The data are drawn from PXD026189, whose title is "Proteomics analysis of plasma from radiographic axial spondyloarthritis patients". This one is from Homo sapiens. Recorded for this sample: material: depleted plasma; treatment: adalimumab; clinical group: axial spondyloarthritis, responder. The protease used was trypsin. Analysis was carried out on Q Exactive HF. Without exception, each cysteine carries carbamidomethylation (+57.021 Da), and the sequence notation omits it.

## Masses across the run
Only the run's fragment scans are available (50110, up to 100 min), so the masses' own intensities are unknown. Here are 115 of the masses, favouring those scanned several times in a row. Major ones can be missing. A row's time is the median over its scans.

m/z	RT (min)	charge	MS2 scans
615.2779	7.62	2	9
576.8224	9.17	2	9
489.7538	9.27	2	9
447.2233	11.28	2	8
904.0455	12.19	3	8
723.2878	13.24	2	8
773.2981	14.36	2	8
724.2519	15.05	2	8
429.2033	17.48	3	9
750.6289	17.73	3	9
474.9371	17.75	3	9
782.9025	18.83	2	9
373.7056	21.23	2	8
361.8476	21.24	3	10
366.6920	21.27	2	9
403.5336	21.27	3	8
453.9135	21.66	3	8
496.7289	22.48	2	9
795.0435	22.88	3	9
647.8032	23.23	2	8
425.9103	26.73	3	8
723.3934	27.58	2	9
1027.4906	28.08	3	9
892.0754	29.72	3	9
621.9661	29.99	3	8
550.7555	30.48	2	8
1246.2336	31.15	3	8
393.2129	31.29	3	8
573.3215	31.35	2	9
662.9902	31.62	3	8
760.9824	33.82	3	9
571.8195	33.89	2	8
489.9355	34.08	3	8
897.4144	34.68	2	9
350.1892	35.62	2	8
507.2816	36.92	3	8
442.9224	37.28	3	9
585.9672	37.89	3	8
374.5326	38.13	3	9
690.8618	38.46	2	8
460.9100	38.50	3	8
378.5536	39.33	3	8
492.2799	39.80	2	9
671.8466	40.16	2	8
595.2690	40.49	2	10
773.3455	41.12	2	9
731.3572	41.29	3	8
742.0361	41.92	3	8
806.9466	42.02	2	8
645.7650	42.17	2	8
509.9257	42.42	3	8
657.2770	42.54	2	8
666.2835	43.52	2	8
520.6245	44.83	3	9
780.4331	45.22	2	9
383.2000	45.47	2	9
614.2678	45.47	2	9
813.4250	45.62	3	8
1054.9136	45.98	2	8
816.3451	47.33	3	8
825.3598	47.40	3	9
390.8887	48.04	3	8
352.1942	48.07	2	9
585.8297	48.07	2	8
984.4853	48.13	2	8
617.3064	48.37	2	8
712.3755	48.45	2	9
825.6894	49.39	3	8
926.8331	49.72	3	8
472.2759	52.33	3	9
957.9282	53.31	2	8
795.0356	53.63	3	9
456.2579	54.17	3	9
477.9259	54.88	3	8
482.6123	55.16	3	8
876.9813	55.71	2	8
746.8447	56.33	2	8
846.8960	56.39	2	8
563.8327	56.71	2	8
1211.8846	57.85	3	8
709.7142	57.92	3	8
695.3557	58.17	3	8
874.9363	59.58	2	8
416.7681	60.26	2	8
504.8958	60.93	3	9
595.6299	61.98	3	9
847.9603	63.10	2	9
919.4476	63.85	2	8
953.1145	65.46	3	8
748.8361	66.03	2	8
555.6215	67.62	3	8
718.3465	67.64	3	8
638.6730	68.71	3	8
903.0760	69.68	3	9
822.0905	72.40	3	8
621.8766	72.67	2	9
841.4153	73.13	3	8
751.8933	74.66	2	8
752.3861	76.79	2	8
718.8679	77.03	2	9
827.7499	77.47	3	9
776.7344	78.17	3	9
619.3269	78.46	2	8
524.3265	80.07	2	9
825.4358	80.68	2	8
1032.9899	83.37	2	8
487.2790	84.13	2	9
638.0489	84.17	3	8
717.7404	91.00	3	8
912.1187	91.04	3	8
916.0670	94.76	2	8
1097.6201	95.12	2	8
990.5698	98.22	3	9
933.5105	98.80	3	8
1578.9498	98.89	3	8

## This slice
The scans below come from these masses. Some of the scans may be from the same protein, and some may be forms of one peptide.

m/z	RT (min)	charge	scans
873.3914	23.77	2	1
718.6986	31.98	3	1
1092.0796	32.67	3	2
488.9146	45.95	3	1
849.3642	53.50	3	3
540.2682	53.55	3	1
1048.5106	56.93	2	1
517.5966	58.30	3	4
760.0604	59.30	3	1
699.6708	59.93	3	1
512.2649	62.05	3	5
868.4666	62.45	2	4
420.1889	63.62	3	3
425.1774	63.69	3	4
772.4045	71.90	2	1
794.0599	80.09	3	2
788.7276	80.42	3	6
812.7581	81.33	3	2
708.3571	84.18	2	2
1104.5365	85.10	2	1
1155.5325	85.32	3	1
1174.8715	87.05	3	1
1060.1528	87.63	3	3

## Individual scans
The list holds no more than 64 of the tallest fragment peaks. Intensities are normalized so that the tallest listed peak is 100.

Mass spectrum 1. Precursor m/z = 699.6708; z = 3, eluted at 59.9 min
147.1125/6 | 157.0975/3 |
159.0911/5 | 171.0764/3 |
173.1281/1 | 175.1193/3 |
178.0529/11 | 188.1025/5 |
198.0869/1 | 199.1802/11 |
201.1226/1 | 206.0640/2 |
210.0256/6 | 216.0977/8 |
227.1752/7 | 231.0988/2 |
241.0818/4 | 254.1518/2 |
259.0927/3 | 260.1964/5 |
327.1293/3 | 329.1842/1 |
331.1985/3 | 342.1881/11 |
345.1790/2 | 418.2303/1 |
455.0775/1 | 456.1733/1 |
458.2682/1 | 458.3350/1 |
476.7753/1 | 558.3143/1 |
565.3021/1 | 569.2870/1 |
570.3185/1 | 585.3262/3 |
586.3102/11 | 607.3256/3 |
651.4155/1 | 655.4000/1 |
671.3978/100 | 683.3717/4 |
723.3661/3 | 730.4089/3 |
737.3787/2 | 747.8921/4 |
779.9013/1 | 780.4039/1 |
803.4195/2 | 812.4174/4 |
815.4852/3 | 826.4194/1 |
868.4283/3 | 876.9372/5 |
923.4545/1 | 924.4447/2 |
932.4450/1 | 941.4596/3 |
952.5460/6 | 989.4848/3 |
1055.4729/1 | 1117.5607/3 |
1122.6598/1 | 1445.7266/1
Possible identities:
* NTEQ[Deamidated]EEGGEAVHEVEVVIK 98%
Peak assignments: y1 147.11 | a2 188.10 | b2-H2O 198.09 | b2 216.10 | y2 260.20 | b3-H2O 327.13 | b4-H2O 456.17 | y4 458.34 | y8^2 476.78 | y13^2 683.37 | y14^2 747.89 | y15^2 812.42 | y7 815.49 | y16-NH3^2 868.43 | y16^2 876.94 | y17-H2O^2 932.45 | y17^2 941.46 | y8 952.55 | y10 1122.66

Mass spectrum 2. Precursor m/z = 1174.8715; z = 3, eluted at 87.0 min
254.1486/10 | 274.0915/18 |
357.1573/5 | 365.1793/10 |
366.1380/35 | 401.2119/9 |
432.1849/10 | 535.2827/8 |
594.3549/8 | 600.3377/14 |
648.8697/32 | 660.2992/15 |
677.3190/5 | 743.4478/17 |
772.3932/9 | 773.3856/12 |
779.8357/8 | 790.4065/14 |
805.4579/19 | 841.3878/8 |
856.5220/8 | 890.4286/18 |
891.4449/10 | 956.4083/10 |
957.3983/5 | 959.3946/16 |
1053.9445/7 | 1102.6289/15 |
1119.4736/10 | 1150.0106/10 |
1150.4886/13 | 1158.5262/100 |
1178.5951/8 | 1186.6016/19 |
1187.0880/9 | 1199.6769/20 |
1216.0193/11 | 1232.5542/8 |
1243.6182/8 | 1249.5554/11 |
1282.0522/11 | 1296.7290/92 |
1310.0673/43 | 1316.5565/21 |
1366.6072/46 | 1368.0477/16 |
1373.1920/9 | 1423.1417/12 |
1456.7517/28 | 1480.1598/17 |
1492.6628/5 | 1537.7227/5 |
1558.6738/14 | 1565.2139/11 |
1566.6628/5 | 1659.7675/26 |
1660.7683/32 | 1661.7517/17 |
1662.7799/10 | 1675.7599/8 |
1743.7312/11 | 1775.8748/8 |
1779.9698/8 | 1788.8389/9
Possible identities:
* TAGYGINILGMDPLSTPFDN[Deamidated]EFYNGLCNRDR picked at isotope +1 90%
Peak assignments: b5-H2O 432.18 | b7-NH3 660.30 | b7 677.32 | b8-H2O 772.39 | b8-NH3 773.39 | y12^2 779.84 | b8 790.41 | y7 890.43 | y15^2 959.39 | y19-NH3^2 1150.01 | y9-NH3 1150.49 | y19^2 1158.53 | y20^2 1216.02 | y22^2 1310.07 | y23^2 1366.61 | y24^2 1423.14 | y25^2 1480.16 | y12 1558.67 | y27^2 1565.21

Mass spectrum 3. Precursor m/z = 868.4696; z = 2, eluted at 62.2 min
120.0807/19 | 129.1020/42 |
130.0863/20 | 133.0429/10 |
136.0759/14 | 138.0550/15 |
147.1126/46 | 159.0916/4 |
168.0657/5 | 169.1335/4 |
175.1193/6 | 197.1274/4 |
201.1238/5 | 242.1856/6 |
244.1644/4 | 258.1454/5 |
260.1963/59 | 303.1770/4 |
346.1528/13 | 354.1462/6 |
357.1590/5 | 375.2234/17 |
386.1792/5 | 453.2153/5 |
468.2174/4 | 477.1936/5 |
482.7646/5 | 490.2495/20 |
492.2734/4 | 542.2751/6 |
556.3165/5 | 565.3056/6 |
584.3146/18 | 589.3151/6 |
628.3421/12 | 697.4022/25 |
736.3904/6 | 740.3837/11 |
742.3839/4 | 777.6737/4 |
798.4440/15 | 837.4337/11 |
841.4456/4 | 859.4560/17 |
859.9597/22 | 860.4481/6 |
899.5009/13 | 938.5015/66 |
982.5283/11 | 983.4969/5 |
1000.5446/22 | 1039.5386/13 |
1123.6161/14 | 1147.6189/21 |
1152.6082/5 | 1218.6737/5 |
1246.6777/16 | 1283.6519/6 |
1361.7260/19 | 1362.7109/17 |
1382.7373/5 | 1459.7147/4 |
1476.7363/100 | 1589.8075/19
Possible identities:
* NRDVVLTTTFVDDIK 90%
Peak assignments: imm(F) 120.08 | y1-H2O 129.10 | y1-NH3 130.09 | y1 147.11 | y2-H2O 242.19 | y2 260.20 | y3 375.22 | b3 386.18 | b4-NH3 468.22 | y4 490.25 | a5 556.32 | b10-H2O^2 565.31 | b5 584.31 | y5 589.32 | b6 697.40 | y6 736.39 | b7 798.44 | y7 837.43 | precursor-H2O^2 859.46 | precursor-NH3^2 859.96 | b8 899.50 | y8 938.50 | b9-H2O 982.53 | b9-NH3 983.50 | b9 1000.54 | y9 1039.54 | b10 1147.62 | y10 1152.61 | b11 1246.68 | b12 1361.73 | b13-NH3 1459.71 | b13 1476.74 | b14 1589.81

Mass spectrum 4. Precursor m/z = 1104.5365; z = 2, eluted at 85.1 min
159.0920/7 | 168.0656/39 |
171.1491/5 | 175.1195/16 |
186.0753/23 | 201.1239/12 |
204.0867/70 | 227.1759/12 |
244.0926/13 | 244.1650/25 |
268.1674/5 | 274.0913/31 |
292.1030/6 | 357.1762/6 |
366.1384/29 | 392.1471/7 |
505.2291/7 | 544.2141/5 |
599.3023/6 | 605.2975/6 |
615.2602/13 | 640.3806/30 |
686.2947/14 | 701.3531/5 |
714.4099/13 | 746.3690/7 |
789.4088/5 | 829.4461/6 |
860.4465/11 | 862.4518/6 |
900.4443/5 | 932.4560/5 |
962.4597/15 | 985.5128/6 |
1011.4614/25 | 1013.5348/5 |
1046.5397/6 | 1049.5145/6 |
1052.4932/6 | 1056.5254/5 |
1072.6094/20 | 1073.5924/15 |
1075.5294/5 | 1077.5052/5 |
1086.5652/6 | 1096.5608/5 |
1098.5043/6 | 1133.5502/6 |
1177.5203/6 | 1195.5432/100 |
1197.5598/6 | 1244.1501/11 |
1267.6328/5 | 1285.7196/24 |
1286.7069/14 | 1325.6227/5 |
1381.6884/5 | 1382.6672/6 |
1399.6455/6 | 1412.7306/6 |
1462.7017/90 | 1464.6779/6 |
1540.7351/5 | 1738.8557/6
Possible identities:
* LLQDEFPGIPSPLDAAVECH 99%
Peak assignments: b2 227.18 | PGI internal 268.17 | LQD internal 357.18 | DEF internal 392.15 | y4 544.21 | b5 599.30 | y5 615.26 | y6 686.29 | b6 746.37 | b8 900.44 | y9 1011.46 | b9 1013.53 | y10 1098.50 | y11-H2O 1177.52 | y11 1195.54 | y14 1462.70

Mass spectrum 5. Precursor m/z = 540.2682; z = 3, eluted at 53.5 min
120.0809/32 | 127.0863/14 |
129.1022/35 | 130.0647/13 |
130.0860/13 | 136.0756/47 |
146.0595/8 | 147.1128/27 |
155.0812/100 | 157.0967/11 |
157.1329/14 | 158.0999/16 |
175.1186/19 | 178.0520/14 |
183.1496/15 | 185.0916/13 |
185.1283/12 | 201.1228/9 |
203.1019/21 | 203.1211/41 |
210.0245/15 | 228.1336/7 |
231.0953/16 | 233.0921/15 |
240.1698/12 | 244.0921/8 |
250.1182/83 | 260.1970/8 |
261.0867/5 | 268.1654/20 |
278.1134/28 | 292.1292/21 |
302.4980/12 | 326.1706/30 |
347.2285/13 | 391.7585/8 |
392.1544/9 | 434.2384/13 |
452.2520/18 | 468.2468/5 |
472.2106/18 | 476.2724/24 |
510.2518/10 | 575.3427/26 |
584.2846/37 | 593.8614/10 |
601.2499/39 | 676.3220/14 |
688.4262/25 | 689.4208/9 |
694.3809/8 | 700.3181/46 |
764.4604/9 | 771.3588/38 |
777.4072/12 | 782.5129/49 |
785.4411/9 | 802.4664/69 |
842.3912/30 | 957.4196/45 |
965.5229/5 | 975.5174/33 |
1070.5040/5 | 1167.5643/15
Possible identities:
* PGIPSPLDAAVECHR 90%
Peak assignments: a2 127.09 | b2 155.08 | y1 175.12 | a3 240.17 | b3 268.17 | PLD internal 326.17 | b5-H2O 434.24 | b5 452.25 | PLDAA internal 468.25 | y3 472.21 | PSPLD internal 510.25 | y10^2 584.28 | y4 601.25 | y12^2 676.32 | y5 700.32 | y6 771.36 | b8 777.41 | y7 842.39 | y8 957.42 | y9 1070.50 | y10 1167.56

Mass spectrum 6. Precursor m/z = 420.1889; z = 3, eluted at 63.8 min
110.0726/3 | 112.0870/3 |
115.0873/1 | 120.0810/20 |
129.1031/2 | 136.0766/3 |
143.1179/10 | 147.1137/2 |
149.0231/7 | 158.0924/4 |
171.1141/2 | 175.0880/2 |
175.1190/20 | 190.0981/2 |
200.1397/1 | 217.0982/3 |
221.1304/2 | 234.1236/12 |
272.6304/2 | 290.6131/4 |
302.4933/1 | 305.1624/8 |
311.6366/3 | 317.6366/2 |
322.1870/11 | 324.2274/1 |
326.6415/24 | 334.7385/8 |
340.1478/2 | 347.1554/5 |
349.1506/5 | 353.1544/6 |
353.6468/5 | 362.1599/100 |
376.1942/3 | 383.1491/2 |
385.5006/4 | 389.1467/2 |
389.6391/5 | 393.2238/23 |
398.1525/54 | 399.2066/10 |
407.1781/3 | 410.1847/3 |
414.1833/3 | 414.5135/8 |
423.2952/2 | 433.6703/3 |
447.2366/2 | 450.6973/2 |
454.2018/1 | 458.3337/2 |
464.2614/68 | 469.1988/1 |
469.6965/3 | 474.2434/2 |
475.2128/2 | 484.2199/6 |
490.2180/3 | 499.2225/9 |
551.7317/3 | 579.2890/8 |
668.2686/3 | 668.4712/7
Possible identities:
* NFPSPVDAAFR and a calcium ion in place of two protons (+37.947 Da), position not fixed by the fragments 90%
Peak assignments: imm(R-NH3) 112.09 | imm(F) 120.08 | y1-NH3 158.09 | y1 175.12 | a2 234.12 | y2-NH3 305.16 | y2 322.19 | y3-NH3 376.19 | y3 393.22 | y7^2 407.18 | precursor-H2O^3 414.18 | precursor-NH3^3 414.51 | y4-NH3 447.24 | y8^2 450.70 | y4 464.26 | y9-H2O^2 490.22 | y9^2 499.22

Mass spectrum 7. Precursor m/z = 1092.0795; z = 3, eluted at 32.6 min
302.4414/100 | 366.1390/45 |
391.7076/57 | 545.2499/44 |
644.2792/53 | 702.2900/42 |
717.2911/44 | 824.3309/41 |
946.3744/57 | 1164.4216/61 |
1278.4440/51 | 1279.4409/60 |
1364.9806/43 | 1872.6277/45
Possible identities:
* LRCN[Deamidated]GDNDCGDFSDEDDCESEPRPPCR picked at isotope +1 55%
Peak assignments: y6^2 391.71 | b4 545.25 | y10^2 644.28 | b6 717.29 | b8 946.37 | y19^2 1164.42 | b11 1278.44 | b11 M+1 1279.44 | y23^2 1364.98

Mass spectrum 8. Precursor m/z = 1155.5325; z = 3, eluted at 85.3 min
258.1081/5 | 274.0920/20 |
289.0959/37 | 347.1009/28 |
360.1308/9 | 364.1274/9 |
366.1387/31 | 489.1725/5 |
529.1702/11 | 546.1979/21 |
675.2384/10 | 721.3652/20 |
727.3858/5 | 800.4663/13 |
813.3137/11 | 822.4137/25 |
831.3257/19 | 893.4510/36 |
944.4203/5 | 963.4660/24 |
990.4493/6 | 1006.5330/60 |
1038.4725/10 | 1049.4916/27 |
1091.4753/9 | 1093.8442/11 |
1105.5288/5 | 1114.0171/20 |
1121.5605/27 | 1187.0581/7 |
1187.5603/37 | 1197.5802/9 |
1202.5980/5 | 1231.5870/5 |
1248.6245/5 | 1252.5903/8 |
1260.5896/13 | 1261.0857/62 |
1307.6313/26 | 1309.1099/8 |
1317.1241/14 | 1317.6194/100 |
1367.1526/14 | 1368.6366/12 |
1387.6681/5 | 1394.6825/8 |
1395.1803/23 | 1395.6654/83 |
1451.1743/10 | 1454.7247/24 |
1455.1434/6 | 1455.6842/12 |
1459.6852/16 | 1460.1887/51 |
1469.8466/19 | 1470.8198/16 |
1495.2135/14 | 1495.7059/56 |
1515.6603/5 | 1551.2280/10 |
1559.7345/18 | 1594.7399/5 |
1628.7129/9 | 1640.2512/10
Possible identities:
* GECQAEGVLFFQ[Deamidated]GDREWFWDLATGTMKER 99%
Peak assignments: AEG internal 258.11 | CQ internal 289.10 | b3 347.10 | CQA internal 360.13 | ECQA internal 489.17 | b5-NH3 529.17 | b5 546.20 | b6 675.24 | y6 721.37 | b8-H2O 813.31 | y7 822.41 | b8 831.33 | y8 893.45 | b9 944.42 | y15^2 963.47 | y9 1006.53 | y17^2 1049.49 | b10 1091.48 | y18^2 1114.02 | y10 1121.56 | y19^2 1187.56 | y20^2 1261.09 | y11 1307.63 | y21-NH3^2 1309.11 | y21^2 1317.62 | y22^2 1367.15 | y23^2 1395.67 | y24-H2O^2 1451.17 | y12 1454.72 | y24^2 1460.19 | y25^2 1495.71 | y26-NH3^2 1551.23 | y26^2 1559.73

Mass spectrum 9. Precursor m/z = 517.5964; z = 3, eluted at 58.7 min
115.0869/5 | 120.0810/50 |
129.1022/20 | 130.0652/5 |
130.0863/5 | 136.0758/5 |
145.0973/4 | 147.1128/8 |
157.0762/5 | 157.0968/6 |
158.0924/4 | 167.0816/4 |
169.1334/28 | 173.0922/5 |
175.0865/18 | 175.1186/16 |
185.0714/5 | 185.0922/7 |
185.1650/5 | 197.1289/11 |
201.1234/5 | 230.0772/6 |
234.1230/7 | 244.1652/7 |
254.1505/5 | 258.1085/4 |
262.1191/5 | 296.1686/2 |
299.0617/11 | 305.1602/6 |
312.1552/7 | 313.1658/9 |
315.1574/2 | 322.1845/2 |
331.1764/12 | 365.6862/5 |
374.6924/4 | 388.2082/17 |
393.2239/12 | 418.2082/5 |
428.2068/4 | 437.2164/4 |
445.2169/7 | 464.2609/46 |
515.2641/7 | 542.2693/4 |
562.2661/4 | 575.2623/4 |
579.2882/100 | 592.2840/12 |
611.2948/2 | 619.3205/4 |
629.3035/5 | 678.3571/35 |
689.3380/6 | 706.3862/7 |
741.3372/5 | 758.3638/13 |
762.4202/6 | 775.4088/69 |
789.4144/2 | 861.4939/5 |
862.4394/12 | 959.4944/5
Relative to scan 6, this peptide measures about 292.22 Da heavier. Shared peaks include scan 6's y1, y2, y3 and y4.
Possible identities:
* W[Oxidation]KNFPSPVDAAFR 70%
Peak assignments: imm(F) 120.08 | PS-CO internal 157.10 | y1-NH3 158.09 | PS-H2O internal 167.08 | PV-CO internal 169.13 | a1 175.09 | y1 175.12 | PS internal 185.09 | PV internal 197.13 | NF-CO internal 234.12 | DAA internal 258.11 | NF internal 262.12 | y2-NH3 305.16 | PVD internal 312.16 | b2-H2O 313.17 | y2 322.18 | b2 331.18 | y7^2 388.21 | y3 393.22 | b7-H2O^2 428.21 | b7^2 437.22 | b3 445.22 | y4 464.26 | y5-NH3 562.27 | b4-NH3 575.26 | y5 579.29 | b4 592.28 | y6 678.36 | b5 689.34 | b6-H2O 758.36 | y7 775.41 | y8 862.44 | y9 959.49

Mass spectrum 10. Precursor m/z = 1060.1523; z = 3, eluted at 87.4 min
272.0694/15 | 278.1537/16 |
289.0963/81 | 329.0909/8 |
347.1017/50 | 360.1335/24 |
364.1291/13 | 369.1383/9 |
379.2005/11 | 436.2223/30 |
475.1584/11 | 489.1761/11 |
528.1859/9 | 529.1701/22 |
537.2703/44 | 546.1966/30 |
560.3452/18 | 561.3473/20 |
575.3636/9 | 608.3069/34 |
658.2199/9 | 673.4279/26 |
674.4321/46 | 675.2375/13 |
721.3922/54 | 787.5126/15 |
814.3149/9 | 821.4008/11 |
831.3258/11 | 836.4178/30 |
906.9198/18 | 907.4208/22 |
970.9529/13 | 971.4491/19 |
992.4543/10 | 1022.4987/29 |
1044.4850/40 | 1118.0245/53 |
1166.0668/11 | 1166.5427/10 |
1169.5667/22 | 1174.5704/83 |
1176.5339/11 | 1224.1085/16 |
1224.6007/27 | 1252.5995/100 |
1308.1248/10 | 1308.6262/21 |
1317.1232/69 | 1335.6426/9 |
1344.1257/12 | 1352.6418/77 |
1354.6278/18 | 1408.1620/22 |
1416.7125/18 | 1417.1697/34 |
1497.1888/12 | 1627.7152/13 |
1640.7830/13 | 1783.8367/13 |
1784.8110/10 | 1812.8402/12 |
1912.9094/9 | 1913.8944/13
Compared with scan 8, this peptide measures about 286.14 Da lighter. Shared peaks include scan 8's b3, b5, b6 and b8. Moved by the same mass, divided by the ion's charge: scan 8's y18^2 to 970.95 (y16^2 here), y19^2 to 1044.49 (y17^2 here), y20^2 to 1118.02 (y18^2 here), y21^2 to 1174.57 (y19^2 here), y22^2 to 1224.11 (y20^2 here).
Possible identities:
* GECQAEGVLFFQGDREWFWDLATGTMK 99%
Peak assignments: y2 278.15 | CQ internal 289.10 | b3-H2O 329.09 | b3 347.10 | CQA internal 360.13 | y3 379.20 | y4 436.22 | b4 475.16 | ECQA internal 489.18 | b5-H2O 528.19 | b5-NH3 529.17 | y5 537.27 | b5 546.20 | y6 608.31 | b6-NH3 658.22 | b6 675.24 | y7 721.39 | b8 831.33 | y8 836.42 | y15^2 906.92 | y15^2 M+1 907.42 | y16^2 970.95 | y16^2 M+1 971.45 | y9 1022.50 | y17^2 1044.49 | y18^2 1118.02 | y10 1169.57 | y19^2 1174.57 | y20^2 1224.11 | y20^2 M+1 1224.60 | y21^2 1252.60 | y22-H2O^2 1308.12 | y22-NH3^2 1308.63 | y22^2 1317.12 | y23-NH3^2 1344.13 | y23^2 1352.64 | y24-NH3^2 1408.16 | y13 1640.78 | y15 1812.84

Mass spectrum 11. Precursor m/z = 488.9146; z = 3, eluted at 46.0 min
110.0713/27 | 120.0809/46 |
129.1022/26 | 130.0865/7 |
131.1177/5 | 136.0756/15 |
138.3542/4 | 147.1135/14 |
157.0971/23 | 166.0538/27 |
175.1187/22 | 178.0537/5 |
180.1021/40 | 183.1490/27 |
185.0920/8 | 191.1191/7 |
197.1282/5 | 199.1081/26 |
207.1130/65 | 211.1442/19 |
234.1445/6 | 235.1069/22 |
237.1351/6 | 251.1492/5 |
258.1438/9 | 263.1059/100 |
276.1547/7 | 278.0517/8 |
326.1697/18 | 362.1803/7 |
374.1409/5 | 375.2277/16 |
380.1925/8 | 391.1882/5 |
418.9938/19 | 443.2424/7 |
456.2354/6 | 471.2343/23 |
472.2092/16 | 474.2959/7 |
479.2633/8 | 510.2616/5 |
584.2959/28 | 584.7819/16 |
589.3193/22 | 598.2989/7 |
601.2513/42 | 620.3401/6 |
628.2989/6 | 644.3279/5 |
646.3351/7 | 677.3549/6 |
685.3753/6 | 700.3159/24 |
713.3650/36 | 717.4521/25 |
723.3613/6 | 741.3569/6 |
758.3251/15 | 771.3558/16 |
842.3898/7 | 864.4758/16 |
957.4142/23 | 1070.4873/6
Compared with scan 5, the neutral mass is about 154.06 Da lighter. Shared peaks include scan 5's y1, y3, y4, y5, y6, y7, y8 and y9.
Possible identities:
* IPSPLDAAVECHR 99%
Peak assignments: imm(H) 110.07 | y1 175.12 | a2 183.15 | b2 211.14 | PLD internal 326.17 | y3 472.21 | y4 601.25 | y5 700.32 | y6 771.36 | y7 842.39 | b9 864.48 | y8 957.41 | y9 1070.49

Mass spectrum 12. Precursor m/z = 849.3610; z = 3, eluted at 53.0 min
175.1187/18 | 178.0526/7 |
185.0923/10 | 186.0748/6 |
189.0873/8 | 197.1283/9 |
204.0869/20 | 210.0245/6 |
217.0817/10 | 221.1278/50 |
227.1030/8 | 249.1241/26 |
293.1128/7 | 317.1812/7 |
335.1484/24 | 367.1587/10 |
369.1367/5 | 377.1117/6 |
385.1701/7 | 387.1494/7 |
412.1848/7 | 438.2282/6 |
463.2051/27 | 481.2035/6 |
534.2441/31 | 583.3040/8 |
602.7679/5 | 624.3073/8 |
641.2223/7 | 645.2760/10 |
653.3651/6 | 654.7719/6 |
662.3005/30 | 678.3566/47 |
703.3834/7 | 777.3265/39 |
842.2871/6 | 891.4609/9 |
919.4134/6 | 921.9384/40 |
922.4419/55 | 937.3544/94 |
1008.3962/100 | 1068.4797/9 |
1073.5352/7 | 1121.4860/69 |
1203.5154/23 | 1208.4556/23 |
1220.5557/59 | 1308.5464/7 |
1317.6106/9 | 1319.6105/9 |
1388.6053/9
Possible identities:
* SQ[Deamidated]CTYSNPEGTVVLACDQAQCR picked at isotope +1 85%
Peak assignments: y1 175.12 | a2 189.09 | b2 217.08 | PE internal 227.10 | y2 335.15 | b3 377.11 | PEGT internal 385.17 | y3 463.21 | y4 534.24 | PEGTVV internal 583.30 | b5 641.22 | y5-NH3 645.28 | y5 662.30 | y6 777.33 | b7 842.29 | y7 937.35 | y8 1008.40 | y9 1121.49 | y10-NH3 1203.52 | b11-H2O 1208.46 | y10 1220.56 | y11 1319.61

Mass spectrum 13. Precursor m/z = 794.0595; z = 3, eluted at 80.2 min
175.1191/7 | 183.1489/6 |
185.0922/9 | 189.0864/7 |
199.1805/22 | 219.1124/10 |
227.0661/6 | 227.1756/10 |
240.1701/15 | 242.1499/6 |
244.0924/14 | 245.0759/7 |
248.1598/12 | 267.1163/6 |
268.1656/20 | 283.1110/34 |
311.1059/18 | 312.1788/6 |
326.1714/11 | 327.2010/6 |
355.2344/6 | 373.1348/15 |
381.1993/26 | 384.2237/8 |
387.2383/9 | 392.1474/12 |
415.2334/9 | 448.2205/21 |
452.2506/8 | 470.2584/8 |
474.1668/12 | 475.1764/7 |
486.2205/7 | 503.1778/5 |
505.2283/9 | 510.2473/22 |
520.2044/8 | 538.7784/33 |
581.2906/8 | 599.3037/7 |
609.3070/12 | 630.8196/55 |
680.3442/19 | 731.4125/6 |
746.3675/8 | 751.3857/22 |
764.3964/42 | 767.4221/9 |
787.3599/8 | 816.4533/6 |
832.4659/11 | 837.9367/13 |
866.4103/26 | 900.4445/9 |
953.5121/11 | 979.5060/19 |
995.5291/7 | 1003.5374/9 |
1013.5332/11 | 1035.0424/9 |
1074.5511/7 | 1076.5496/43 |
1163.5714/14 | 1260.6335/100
Possible identities:
* LLQDEFPGIPSP[Oxidation]LDAAVECHR 15%
* LLQDEFPGIP[Oxidation]SPLDAAVECHR 10%
* LLQDEFPGIPSPLDAAVECH[Oxidation]R 5%
* LLQDEFP[Oxidation]GIPSPLDAAVECHR 5%
Peak assignments, assuming the first: y1 175.12 | a2 199.18 | b2 227.18 | y2 312.18 | b3 355.23 | b4-H2O 452.25 | b4 470.26 | b5-H2O 581.29 | b5 599.30 | b6 746.37 | b8 900.44 | b9-H2O 995.53 | b9 1013.53

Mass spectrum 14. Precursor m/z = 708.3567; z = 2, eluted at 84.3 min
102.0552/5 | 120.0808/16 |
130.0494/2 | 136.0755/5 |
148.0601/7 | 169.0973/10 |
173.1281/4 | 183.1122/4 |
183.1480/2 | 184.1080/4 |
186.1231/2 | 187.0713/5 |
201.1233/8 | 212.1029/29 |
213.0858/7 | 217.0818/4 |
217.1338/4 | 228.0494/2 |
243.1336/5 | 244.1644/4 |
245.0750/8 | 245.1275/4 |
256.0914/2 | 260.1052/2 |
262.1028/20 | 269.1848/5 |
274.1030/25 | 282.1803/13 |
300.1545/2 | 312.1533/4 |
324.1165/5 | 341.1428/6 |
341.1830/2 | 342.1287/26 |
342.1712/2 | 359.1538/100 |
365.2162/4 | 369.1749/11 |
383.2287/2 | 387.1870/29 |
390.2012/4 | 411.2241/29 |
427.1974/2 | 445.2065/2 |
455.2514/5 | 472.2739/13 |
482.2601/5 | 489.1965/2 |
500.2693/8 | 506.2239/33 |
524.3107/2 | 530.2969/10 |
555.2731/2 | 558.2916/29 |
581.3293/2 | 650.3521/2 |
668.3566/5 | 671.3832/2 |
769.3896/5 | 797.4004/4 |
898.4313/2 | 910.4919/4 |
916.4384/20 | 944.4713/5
Possible identities:
* ISEGLPALEFPNE 99%
Peak assignments: imm(E) 102.06 | imm(F) 120.08 | y1-H2O 130.05 | y1 148.06 | PA internal 169.10 | a2 173.13 | b2-H2O 183.11 | PN-CO internal 184.11 | EG internal 187.07 | b2 201.12 | PN internal 212.10 | SE internal 217.08 | FP-CO internal 217.13 | LE internal 243.13 | y2-NH3 245.08 | FP internal 245.13 | SEG-H2O internal 256.09 | y2 262.10 | SEG internal 274.10 | LPA internal 282.18 | EGL internal 300.15 | b3-H2O 312.15 | y3-H2O 341.14 | y3-NH3 342.13 | y3 359.15 | b4-H2O 369.17 | b4 387.19 | LEF internal 390.20 | PALE internal 411.22 | a5 472.27 | b5-H2O 482.26 | y4-NH3 489.20 | b5 500.27 | y4 506.22 | PALEF internal 558.29 | b7-H2O 650.35 | b7 668.36 | y8-H2O 898.43 | b9 910.49 | y8 916.44

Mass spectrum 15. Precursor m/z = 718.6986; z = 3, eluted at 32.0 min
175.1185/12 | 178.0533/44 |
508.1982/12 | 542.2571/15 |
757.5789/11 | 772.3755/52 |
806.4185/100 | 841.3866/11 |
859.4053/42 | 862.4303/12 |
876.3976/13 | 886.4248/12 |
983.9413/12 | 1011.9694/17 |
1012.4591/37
Possible identities: unassigned

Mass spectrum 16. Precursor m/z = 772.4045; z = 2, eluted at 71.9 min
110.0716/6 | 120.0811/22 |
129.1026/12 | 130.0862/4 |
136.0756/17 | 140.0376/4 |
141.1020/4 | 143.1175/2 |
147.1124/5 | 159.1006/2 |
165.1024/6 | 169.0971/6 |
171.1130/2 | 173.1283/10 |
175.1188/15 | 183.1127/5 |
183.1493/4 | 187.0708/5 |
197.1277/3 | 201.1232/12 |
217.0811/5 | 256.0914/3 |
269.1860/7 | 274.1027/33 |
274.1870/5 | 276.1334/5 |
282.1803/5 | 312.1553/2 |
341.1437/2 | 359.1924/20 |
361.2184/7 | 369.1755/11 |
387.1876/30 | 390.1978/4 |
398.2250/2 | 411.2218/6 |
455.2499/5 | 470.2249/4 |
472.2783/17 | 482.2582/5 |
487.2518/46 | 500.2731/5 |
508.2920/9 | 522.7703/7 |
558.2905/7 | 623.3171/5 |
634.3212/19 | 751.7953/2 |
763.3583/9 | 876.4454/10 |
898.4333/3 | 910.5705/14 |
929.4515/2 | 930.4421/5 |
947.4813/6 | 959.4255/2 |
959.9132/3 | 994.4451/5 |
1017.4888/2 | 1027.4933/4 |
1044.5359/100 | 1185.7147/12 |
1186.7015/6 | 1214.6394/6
Against scan 14, the neutral mass is about 128.10 Da heavier. Shared peaks include that scan's b2, b4 and b5. Moved by the same mass: scan 14's y2 to 390.20 (y3 here), y3 to 487.25 (y4 here), y4 to 634.32 (y5 here), y8 to 1044.54 (y9 here).
Possible identities:
* ISEGLPALEFPNEK 99%
Peak assignments: imm(F) 120.08 | y1-H2O 129.10 | y1-NH3 130.09 | PA-CO internal 141.10 | GL-CO internal 143.12 | y1 147.11 | PA internal 169.10 | GL internal 171.11 | a2 173.13 | b2-H2O 183.11 | EG internal 187.07 | b2 201.12 | SE internal 217.08 | SEG-H2O internal 256.09 | SEG internal 274.10 | LPA internal 282.18 | b3-H2O 312.16 | PNE internal 341.14 | a4 359.19 | b4-H2O 369.18 | b4 387.19 | y3 390.20 | PALE internal 411.22 | y4-NH3 470.22 | a5 472.28 | b5-H2O 482.26 | y4 487.25 | b5 500.27 | y9^2 522.77 | PALEF internal 558.29 | y5 634.32 | y6 763.36 | y7 876.45 | y8 947.48 | y9 1044.54 | y11 1214.64

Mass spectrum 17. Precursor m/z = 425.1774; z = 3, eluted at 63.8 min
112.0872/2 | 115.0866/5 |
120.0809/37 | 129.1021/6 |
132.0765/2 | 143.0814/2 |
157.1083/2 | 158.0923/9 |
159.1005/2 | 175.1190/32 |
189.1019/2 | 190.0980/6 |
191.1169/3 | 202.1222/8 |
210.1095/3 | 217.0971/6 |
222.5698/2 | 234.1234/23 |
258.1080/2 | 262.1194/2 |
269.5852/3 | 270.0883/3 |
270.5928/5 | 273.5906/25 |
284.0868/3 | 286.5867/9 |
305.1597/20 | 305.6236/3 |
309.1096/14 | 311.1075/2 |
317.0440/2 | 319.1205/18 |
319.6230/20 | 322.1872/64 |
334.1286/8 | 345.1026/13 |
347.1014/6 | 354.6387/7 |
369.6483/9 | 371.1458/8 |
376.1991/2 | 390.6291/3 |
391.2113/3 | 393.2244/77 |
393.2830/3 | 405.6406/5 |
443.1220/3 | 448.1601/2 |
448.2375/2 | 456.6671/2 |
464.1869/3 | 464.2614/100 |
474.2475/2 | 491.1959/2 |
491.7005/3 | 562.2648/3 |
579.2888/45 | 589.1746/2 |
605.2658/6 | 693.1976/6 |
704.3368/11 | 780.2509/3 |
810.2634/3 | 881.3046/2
Relative to scan 6, this peptide measures about 14.97 Da heavier. The peaks in common include scan 6's y1, y2, y3 and y4.
Possible identities:
* NFPSPVDAAFR with an iron(III) ion in place of three protons (+52.911 Da); the site is not settled 90%
Peak assignments: imm(R-NH3) 112.09 | AA-CO internal 115.09 | imm(F) 120.08 | AA internal 143.08 | y1-H2O 157.11 | y1-NH3 158.09 | y1 175.12 | a2 234.12 | b2 262.12 | y2-NH3 305.16 | y2 322.19 | y3-NH3 376.20 | y3 393.22 | y4 464.26 | b7 810.26 | b8 881.30

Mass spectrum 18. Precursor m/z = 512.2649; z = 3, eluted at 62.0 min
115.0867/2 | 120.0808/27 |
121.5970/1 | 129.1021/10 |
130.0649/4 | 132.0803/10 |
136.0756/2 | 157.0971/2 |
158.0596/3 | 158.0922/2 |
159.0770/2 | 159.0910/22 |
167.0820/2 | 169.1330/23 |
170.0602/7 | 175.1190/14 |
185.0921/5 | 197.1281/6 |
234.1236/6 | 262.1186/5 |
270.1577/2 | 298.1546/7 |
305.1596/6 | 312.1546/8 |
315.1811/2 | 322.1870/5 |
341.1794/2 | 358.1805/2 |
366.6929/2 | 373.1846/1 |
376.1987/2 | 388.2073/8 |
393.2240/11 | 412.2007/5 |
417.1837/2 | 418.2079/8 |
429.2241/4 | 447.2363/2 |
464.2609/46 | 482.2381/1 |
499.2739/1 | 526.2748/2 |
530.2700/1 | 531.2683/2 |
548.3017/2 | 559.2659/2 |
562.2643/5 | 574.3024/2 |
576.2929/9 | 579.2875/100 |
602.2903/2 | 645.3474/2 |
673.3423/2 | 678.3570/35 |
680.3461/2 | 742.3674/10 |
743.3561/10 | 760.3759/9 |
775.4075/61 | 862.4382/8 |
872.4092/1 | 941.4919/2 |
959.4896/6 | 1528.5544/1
Relative to scan 17, the neutral mass is about 261.26 Da heavier. Recurring here: scan 17's y1, y2, y3 and y4.
Possible identities:
* WKNFPSPVDAAFR 99%
Peak assignments: imm(F) 120.08 | PS-CO internal 157.10 | b2^2 158.09 | imm(W) 159.09 | PS-H2O internal 167.08 | PV-CO internal 169.13 | y1 175.12 | PS internal 185.09 | PV internal 197.13 | NF-CO internal 234.12 | NF internal 262.12 | b2-NH3 298.15 | y2-NH3 305.16 | PVD internal 312.15 | b2 315.18 | y2 322.19 | y3-NH3 376.20 | y7^2 388.21 | y3 393.22 | b3-NH3 412.20 | b3 429.22 | y4-NH3 447.24 | y4 464.26 | b4-NH3 559.27 | y5-NH3 562.26 | b4 576.29 | y5 579.29 | y11-NH3^2 602.29 | a5 645.35 | b5 673.34 | y6 678.36 | b6-H2O 742.37 | b6-NH3 743.36 | b6 760.38 | y7 775.41 | y8 862.44 | y9 959.49

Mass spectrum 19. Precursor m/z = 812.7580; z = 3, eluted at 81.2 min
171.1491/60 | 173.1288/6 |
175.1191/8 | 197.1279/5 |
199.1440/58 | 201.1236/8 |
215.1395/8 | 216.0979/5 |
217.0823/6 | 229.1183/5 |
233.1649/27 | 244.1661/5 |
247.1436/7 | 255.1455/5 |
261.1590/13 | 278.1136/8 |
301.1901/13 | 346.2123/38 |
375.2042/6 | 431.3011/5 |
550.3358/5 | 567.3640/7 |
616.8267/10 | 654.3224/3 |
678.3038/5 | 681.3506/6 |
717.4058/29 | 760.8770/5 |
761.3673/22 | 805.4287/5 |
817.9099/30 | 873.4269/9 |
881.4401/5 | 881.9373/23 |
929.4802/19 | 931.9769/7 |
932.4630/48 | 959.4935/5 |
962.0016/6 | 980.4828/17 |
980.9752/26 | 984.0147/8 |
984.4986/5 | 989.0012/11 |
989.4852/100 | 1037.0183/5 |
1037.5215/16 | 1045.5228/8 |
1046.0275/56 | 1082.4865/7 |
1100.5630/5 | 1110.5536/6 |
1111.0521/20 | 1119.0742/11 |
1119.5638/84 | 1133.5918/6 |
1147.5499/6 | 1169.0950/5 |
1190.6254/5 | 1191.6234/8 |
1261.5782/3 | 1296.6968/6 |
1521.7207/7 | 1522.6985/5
Possible identities:
* VVFLNTQLCQ[Deamidated]FRPDAFGGLPR 98%
Peak assignments: a2 171.15 | y1 175.12 | b2 199.14 | NT internal 216.10 | FL-CO internal 233.16 | VF internal 247.14 | y2-NH3 255.15 | FL internal 261.16 | b3 346.21 | FLN internal 375.20 | y11^2 616.83 | y12^2 681.35 | y7 717.41 | y13^2 761.37 | y14^2 817.91 | y15-NH3^2 873.43 | y15^2 881.94 | y9 929.48 | y16^2 932.46 | y17-H2O^2 980.48 | y17-NH3^2 980.98 | y17^2 989.49 | y18-H2O^2 1037.02 | y18-NH3^2 1037.52 | y18^2 1046.03 | y19-H2O^2 1110.55 | y19-NH3^2 1111.05 | y19^2 1119.56 | y20^2 1169.10 | y13 1521.72

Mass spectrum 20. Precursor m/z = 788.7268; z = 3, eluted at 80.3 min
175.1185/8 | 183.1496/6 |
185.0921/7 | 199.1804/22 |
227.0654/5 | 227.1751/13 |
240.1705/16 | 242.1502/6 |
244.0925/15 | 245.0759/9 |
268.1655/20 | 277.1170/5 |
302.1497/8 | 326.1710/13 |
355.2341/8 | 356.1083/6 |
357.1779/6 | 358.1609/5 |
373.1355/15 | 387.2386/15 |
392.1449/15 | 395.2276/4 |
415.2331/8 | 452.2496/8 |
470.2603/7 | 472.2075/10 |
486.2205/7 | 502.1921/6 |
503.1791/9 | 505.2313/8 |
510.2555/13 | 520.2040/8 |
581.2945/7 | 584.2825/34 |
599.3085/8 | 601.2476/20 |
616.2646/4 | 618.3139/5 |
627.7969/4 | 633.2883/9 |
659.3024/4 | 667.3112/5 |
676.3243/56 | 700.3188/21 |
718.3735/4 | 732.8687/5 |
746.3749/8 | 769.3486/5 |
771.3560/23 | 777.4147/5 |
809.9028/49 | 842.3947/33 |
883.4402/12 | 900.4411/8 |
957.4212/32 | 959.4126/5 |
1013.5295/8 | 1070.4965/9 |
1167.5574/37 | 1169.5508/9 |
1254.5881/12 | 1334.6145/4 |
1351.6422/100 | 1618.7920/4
Against scan 4, this peptide measures about 156.10 Da heavier. The peaks in common include that scan's b2, b5, b6, b8 and b9. Shifted by that mass: scan 4's y4 to 700.32 (y5 here), y5 to 771.36 (y6 here), y6 to 842.39 (y7 here), y9 to 1167.56 (y10 here), y10 to 1254.59 (y11 here).
Possible identities:
* LLQDEFPGIPSPLDAAVECHR 99%
Peak assignments: y1 175.12 | PS internal 185.09 | a2 199.18 | DE-H2O internal 227.07 | b2 227.18 | LQ internal 242.15 | QD internal 244.09 | DE internal 245.08 | PGI internal 268.17 | EF internal 277.12 | FPG internal 302.15 | PLD internal 326.17 | b3 355.23 | LQD internal 357.18 | QDE internal 373.14 | DEF internal 392.14 | IPSP internal 395.23 | FPGI internal 415.23 | b4-H2O 452.25 | b4 470.26 | y3 472.21 | LQDE internal 486.22 | PSPLD internal 510.26 | QDEF internal 520.20 | b5-H2O 581.29 | y10^2 584.28 | b5 599.31 | y4 601.25 | y11^2 627.80 | y12^2 676.32 | y5 700.32 | a6 718.37 | y13^2 732.87 | b6 746.37 | y6 771.36 | y15^2 809.90 | y7 842.39 | y16^2 883.44 | b8 900.44 | y8 957.42 | b9 1013.53 | y9 1070.50 | y10 1167.56 | y11 1254.59 | y12-NH3 1334.61 | y12 1351.64 | y15 1618.79

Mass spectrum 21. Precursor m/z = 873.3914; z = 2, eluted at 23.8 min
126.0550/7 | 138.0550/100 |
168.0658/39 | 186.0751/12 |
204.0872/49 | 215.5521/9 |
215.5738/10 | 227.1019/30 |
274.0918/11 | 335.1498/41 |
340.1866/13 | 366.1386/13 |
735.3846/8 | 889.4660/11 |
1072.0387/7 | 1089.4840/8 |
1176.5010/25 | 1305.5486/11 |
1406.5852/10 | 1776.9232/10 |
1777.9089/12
Possible identities:
* PELTESSGSASHIDCR 90%
Peak assignments: b2 227.10 | y2 335.15 | b3 340.19 | y10 1089.48 | y11 1176.50 | y12 1305.55 | y13 1406.59

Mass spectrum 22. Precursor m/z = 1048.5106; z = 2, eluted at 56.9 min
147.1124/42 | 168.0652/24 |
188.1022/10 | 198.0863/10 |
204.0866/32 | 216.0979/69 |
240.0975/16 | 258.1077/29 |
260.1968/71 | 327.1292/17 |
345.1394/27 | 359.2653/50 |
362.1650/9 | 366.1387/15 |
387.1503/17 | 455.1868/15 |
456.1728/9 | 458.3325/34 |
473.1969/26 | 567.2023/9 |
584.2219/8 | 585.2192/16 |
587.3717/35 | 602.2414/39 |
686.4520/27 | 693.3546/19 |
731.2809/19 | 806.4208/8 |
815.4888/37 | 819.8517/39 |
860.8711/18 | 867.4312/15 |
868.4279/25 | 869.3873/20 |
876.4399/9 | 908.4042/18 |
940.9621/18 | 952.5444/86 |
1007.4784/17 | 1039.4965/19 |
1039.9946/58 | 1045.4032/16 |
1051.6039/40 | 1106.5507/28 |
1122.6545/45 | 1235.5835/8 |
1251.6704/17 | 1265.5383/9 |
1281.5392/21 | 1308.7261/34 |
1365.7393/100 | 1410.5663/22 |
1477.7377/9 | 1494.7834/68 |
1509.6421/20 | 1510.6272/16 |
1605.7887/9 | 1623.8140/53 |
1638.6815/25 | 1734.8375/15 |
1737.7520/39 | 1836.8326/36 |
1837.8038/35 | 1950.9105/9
Relative to scan 1, this peptide measures about 0.98 Da lighter. The peaks in common include scan 1's b2, y1, y2, y4, y7, y8 and y10. Shifted by that mass, divided by the ion's charge: that scan's y16^2 to 876.44, y17^2 to 940.96.
Possible identities:
* NTEQEEGGEAVHEVEVVIK 99%
Peak assignments: y1 147.11 | a2 188.10 | b2-H2O 198.09 | b2 216.10 | EQ-H2O internal 240.10 | EQ internal 258.11 | y2 260.20 | b3-H2O 327.13 | b3 345.14 | y3 359.27 | EQE internal 387.15 | b4-H2O 455.19 | b4-NH3 456.17 | y4 458.33 | b4 473.20 | b5-H2O 584.22 | b5-NH3 585.22 | y5 587.37 | b5 602.24 | y6 686.45 | b6 731.28 | y7 815.49 | b15^2 819.85 | b16-NH3^2 860.87 | y16-H2O^2 867.43 | b16^2 869.39 | y16^2 876.44 | y17^2 940.96 | y8 952.54 | precursor-H2O^2 1039.50 | precursor-NH3^2 1039.99 | b10 1045.40 | y9 1051.60 | y10 1122.65 | y11 1251.67 | b12 1281.54 | y12 1308.73 | y13 1365.74 | b13 1410.57 | y14-NH3 1477.74 | y14 1494.78 | b14 1509.64 | y15-H2O 1605.79 | y15 1623.81 | b15 1638.68 | y16-NH3 1734.84 | b16 1737.75 | b17 1836.83

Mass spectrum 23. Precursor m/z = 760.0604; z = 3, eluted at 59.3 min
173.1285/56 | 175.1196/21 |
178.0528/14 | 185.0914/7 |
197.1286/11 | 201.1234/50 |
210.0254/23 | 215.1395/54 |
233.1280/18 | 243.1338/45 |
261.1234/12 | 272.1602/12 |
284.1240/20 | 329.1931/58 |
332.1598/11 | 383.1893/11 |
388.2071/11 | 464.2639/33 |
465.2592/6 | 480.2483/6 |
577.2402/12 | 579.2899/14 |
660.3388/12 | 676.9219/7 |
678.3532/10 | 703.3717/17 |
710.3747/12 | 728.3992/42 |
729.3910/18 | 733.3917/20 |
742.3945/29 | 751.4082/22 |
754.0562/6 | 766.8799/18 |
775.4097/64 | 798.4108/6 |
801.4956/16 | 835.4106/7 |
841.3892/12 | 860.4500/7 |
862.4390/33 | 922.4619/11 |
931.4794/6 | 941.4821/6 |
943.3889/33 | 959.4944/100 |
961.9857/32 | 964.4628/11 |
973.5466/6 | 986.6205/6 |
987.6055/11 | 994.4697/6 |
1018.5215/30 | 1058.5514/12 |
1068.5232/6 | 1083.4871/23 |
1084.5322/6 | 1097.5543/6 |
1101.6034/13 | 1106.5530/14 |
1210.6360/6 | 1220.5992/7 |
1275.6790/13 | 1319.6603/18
Against scan 18, this peptide measures about 743.39 Da heavier. The peaks in common include scan 18's y1, y4, y5, y6, y7, y7^2, y8 and y9. Moved by the same mass: that scan's b2 to 1058.55 (b8 here), b4 to 1319.66 (b10 here).
Possible identities:
* ELISERW[Oxidation]KNFPSPVDAAFR 70%
Peak assignments: IS-CO internal 173.13 | y1 175.12 | PS internal 185.09 | PV internal 197.13 | IS internal 201.12 | a2 215.14 | b2 243.13 | FPS internal 332.16 | PVDA internal 383.19 | y7^2 388.21 | y4 464.26 | y9^2 480.25 | y5 579.29 | b10^2 660.34 | y6 678.35 | b6-H2O 710.37 | b6 728.40 | precursor-H2O^3 754.06 | y13-H2O^2 766.88 | y7 775.41 | y8 862.44 | y9-H2O 941.48 | y9 959.49 | y16^2 961.99 | y17^2 1018.52 | b8 1058.55 | y10 1106.55 | y11 1220.60 | b10 1319.66

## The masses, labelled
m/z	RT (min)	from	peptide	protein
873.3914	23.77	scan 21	PELTESSGSASHIDCR	C9
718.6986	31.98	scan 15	unknown	-
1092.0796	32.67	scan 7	LRCN[Deamidated]GDNDCGDFSDEDDCESEPRPPCR picked at isotope +1 (uncertain)	C9, if the peptide is right
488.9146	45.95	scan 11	IPSPLDAAVECHR	HPX
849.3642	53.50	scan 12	SQ[Deamidated]CTYSNPEGTVVLACDQAQCR picked at isotope +1	CPN2
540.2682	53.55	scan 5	PGIPSPLDAAVECHR	HPX
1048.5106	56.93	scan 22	NTEQEEGGEAVHEVEVVIK	F10
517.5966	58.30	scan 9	W[Oxidation]KNFPSPVDAAFR (uncertain)	HPX, if the peptide is right
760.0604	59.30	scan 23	ELISERW[Oxidation]KNFPSPVDAAFR (uncertain)	HPX, if the peptide is right
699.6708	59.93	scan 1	NTEQ[Deamidated]EEGGEAVHEVEVVIK	F10
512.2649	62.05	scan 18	WKNFPSPVDAAFR	HPX
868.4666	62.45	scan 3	NRDVVLTTTFVDDIK	C9
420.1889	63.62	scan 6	NFPSPVDAAFR with a calcium ion in place of two protons (+37.947 Da) (unlocalised)	HPX
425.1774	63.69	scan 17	NFPSPVDAAFR and an iron(III) ion in place of three protons (+52.911 Da), position not fixed by the fragments	HPX
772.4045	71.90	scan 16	ISEGLPALEFPNEK	C9
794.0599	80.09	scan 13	LLQDEFPGIPSP[Oxidation]LDAAVECHR (only a guess)	HPX, if the peptide is right
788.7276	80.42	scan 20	LLQDEFPGIPSPLDAAVECHR	HPX
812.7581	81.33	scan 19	VVFLNTQLCQ[Deamidated]FRPDAFGGLPR	CPN2
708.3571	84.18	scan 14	ISEGLPALEFPNE	C9
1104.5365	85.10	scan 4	LLQDEFPGIPSPLDAAVECH	HPX
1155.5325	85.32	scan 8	GECQAEGVLFFQ[Deamidated]GDREWFWDLATGTMKER	HPX
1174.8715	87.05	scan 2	TAGYGINILGMDPLSTPFDN[Deamidated]EFYNGLCNRDR picked at isotope +1	C9
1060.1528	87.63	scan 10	GECQAEGVLFFQGDREWFWDLATGTMK	HPX

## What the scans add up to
- Scans 2, 3, 14, 16 and 21: 5 peptides of Complement component C9 (C9, P02748). These scans cover residues 29-44, 155-185, 310-324 and 546-559 of its 559 residues. Scan 7 may belong here too.
- Scans 4, 5, 6, 8, 10, 11, 17, 18 and 20: 8 peptides of Hemopexin (HPX, P02790). These scans cover residues 90-102 and 131-180 of its 462 residues. Scans 9, 13 and 23 may belong here too.
- Scans 12 and 19: 2 peptides of Carboxypeptidase N subunit 2 (CPN2, P22792). These scans cover residues 78-98 and 479-500 of its 545 residues.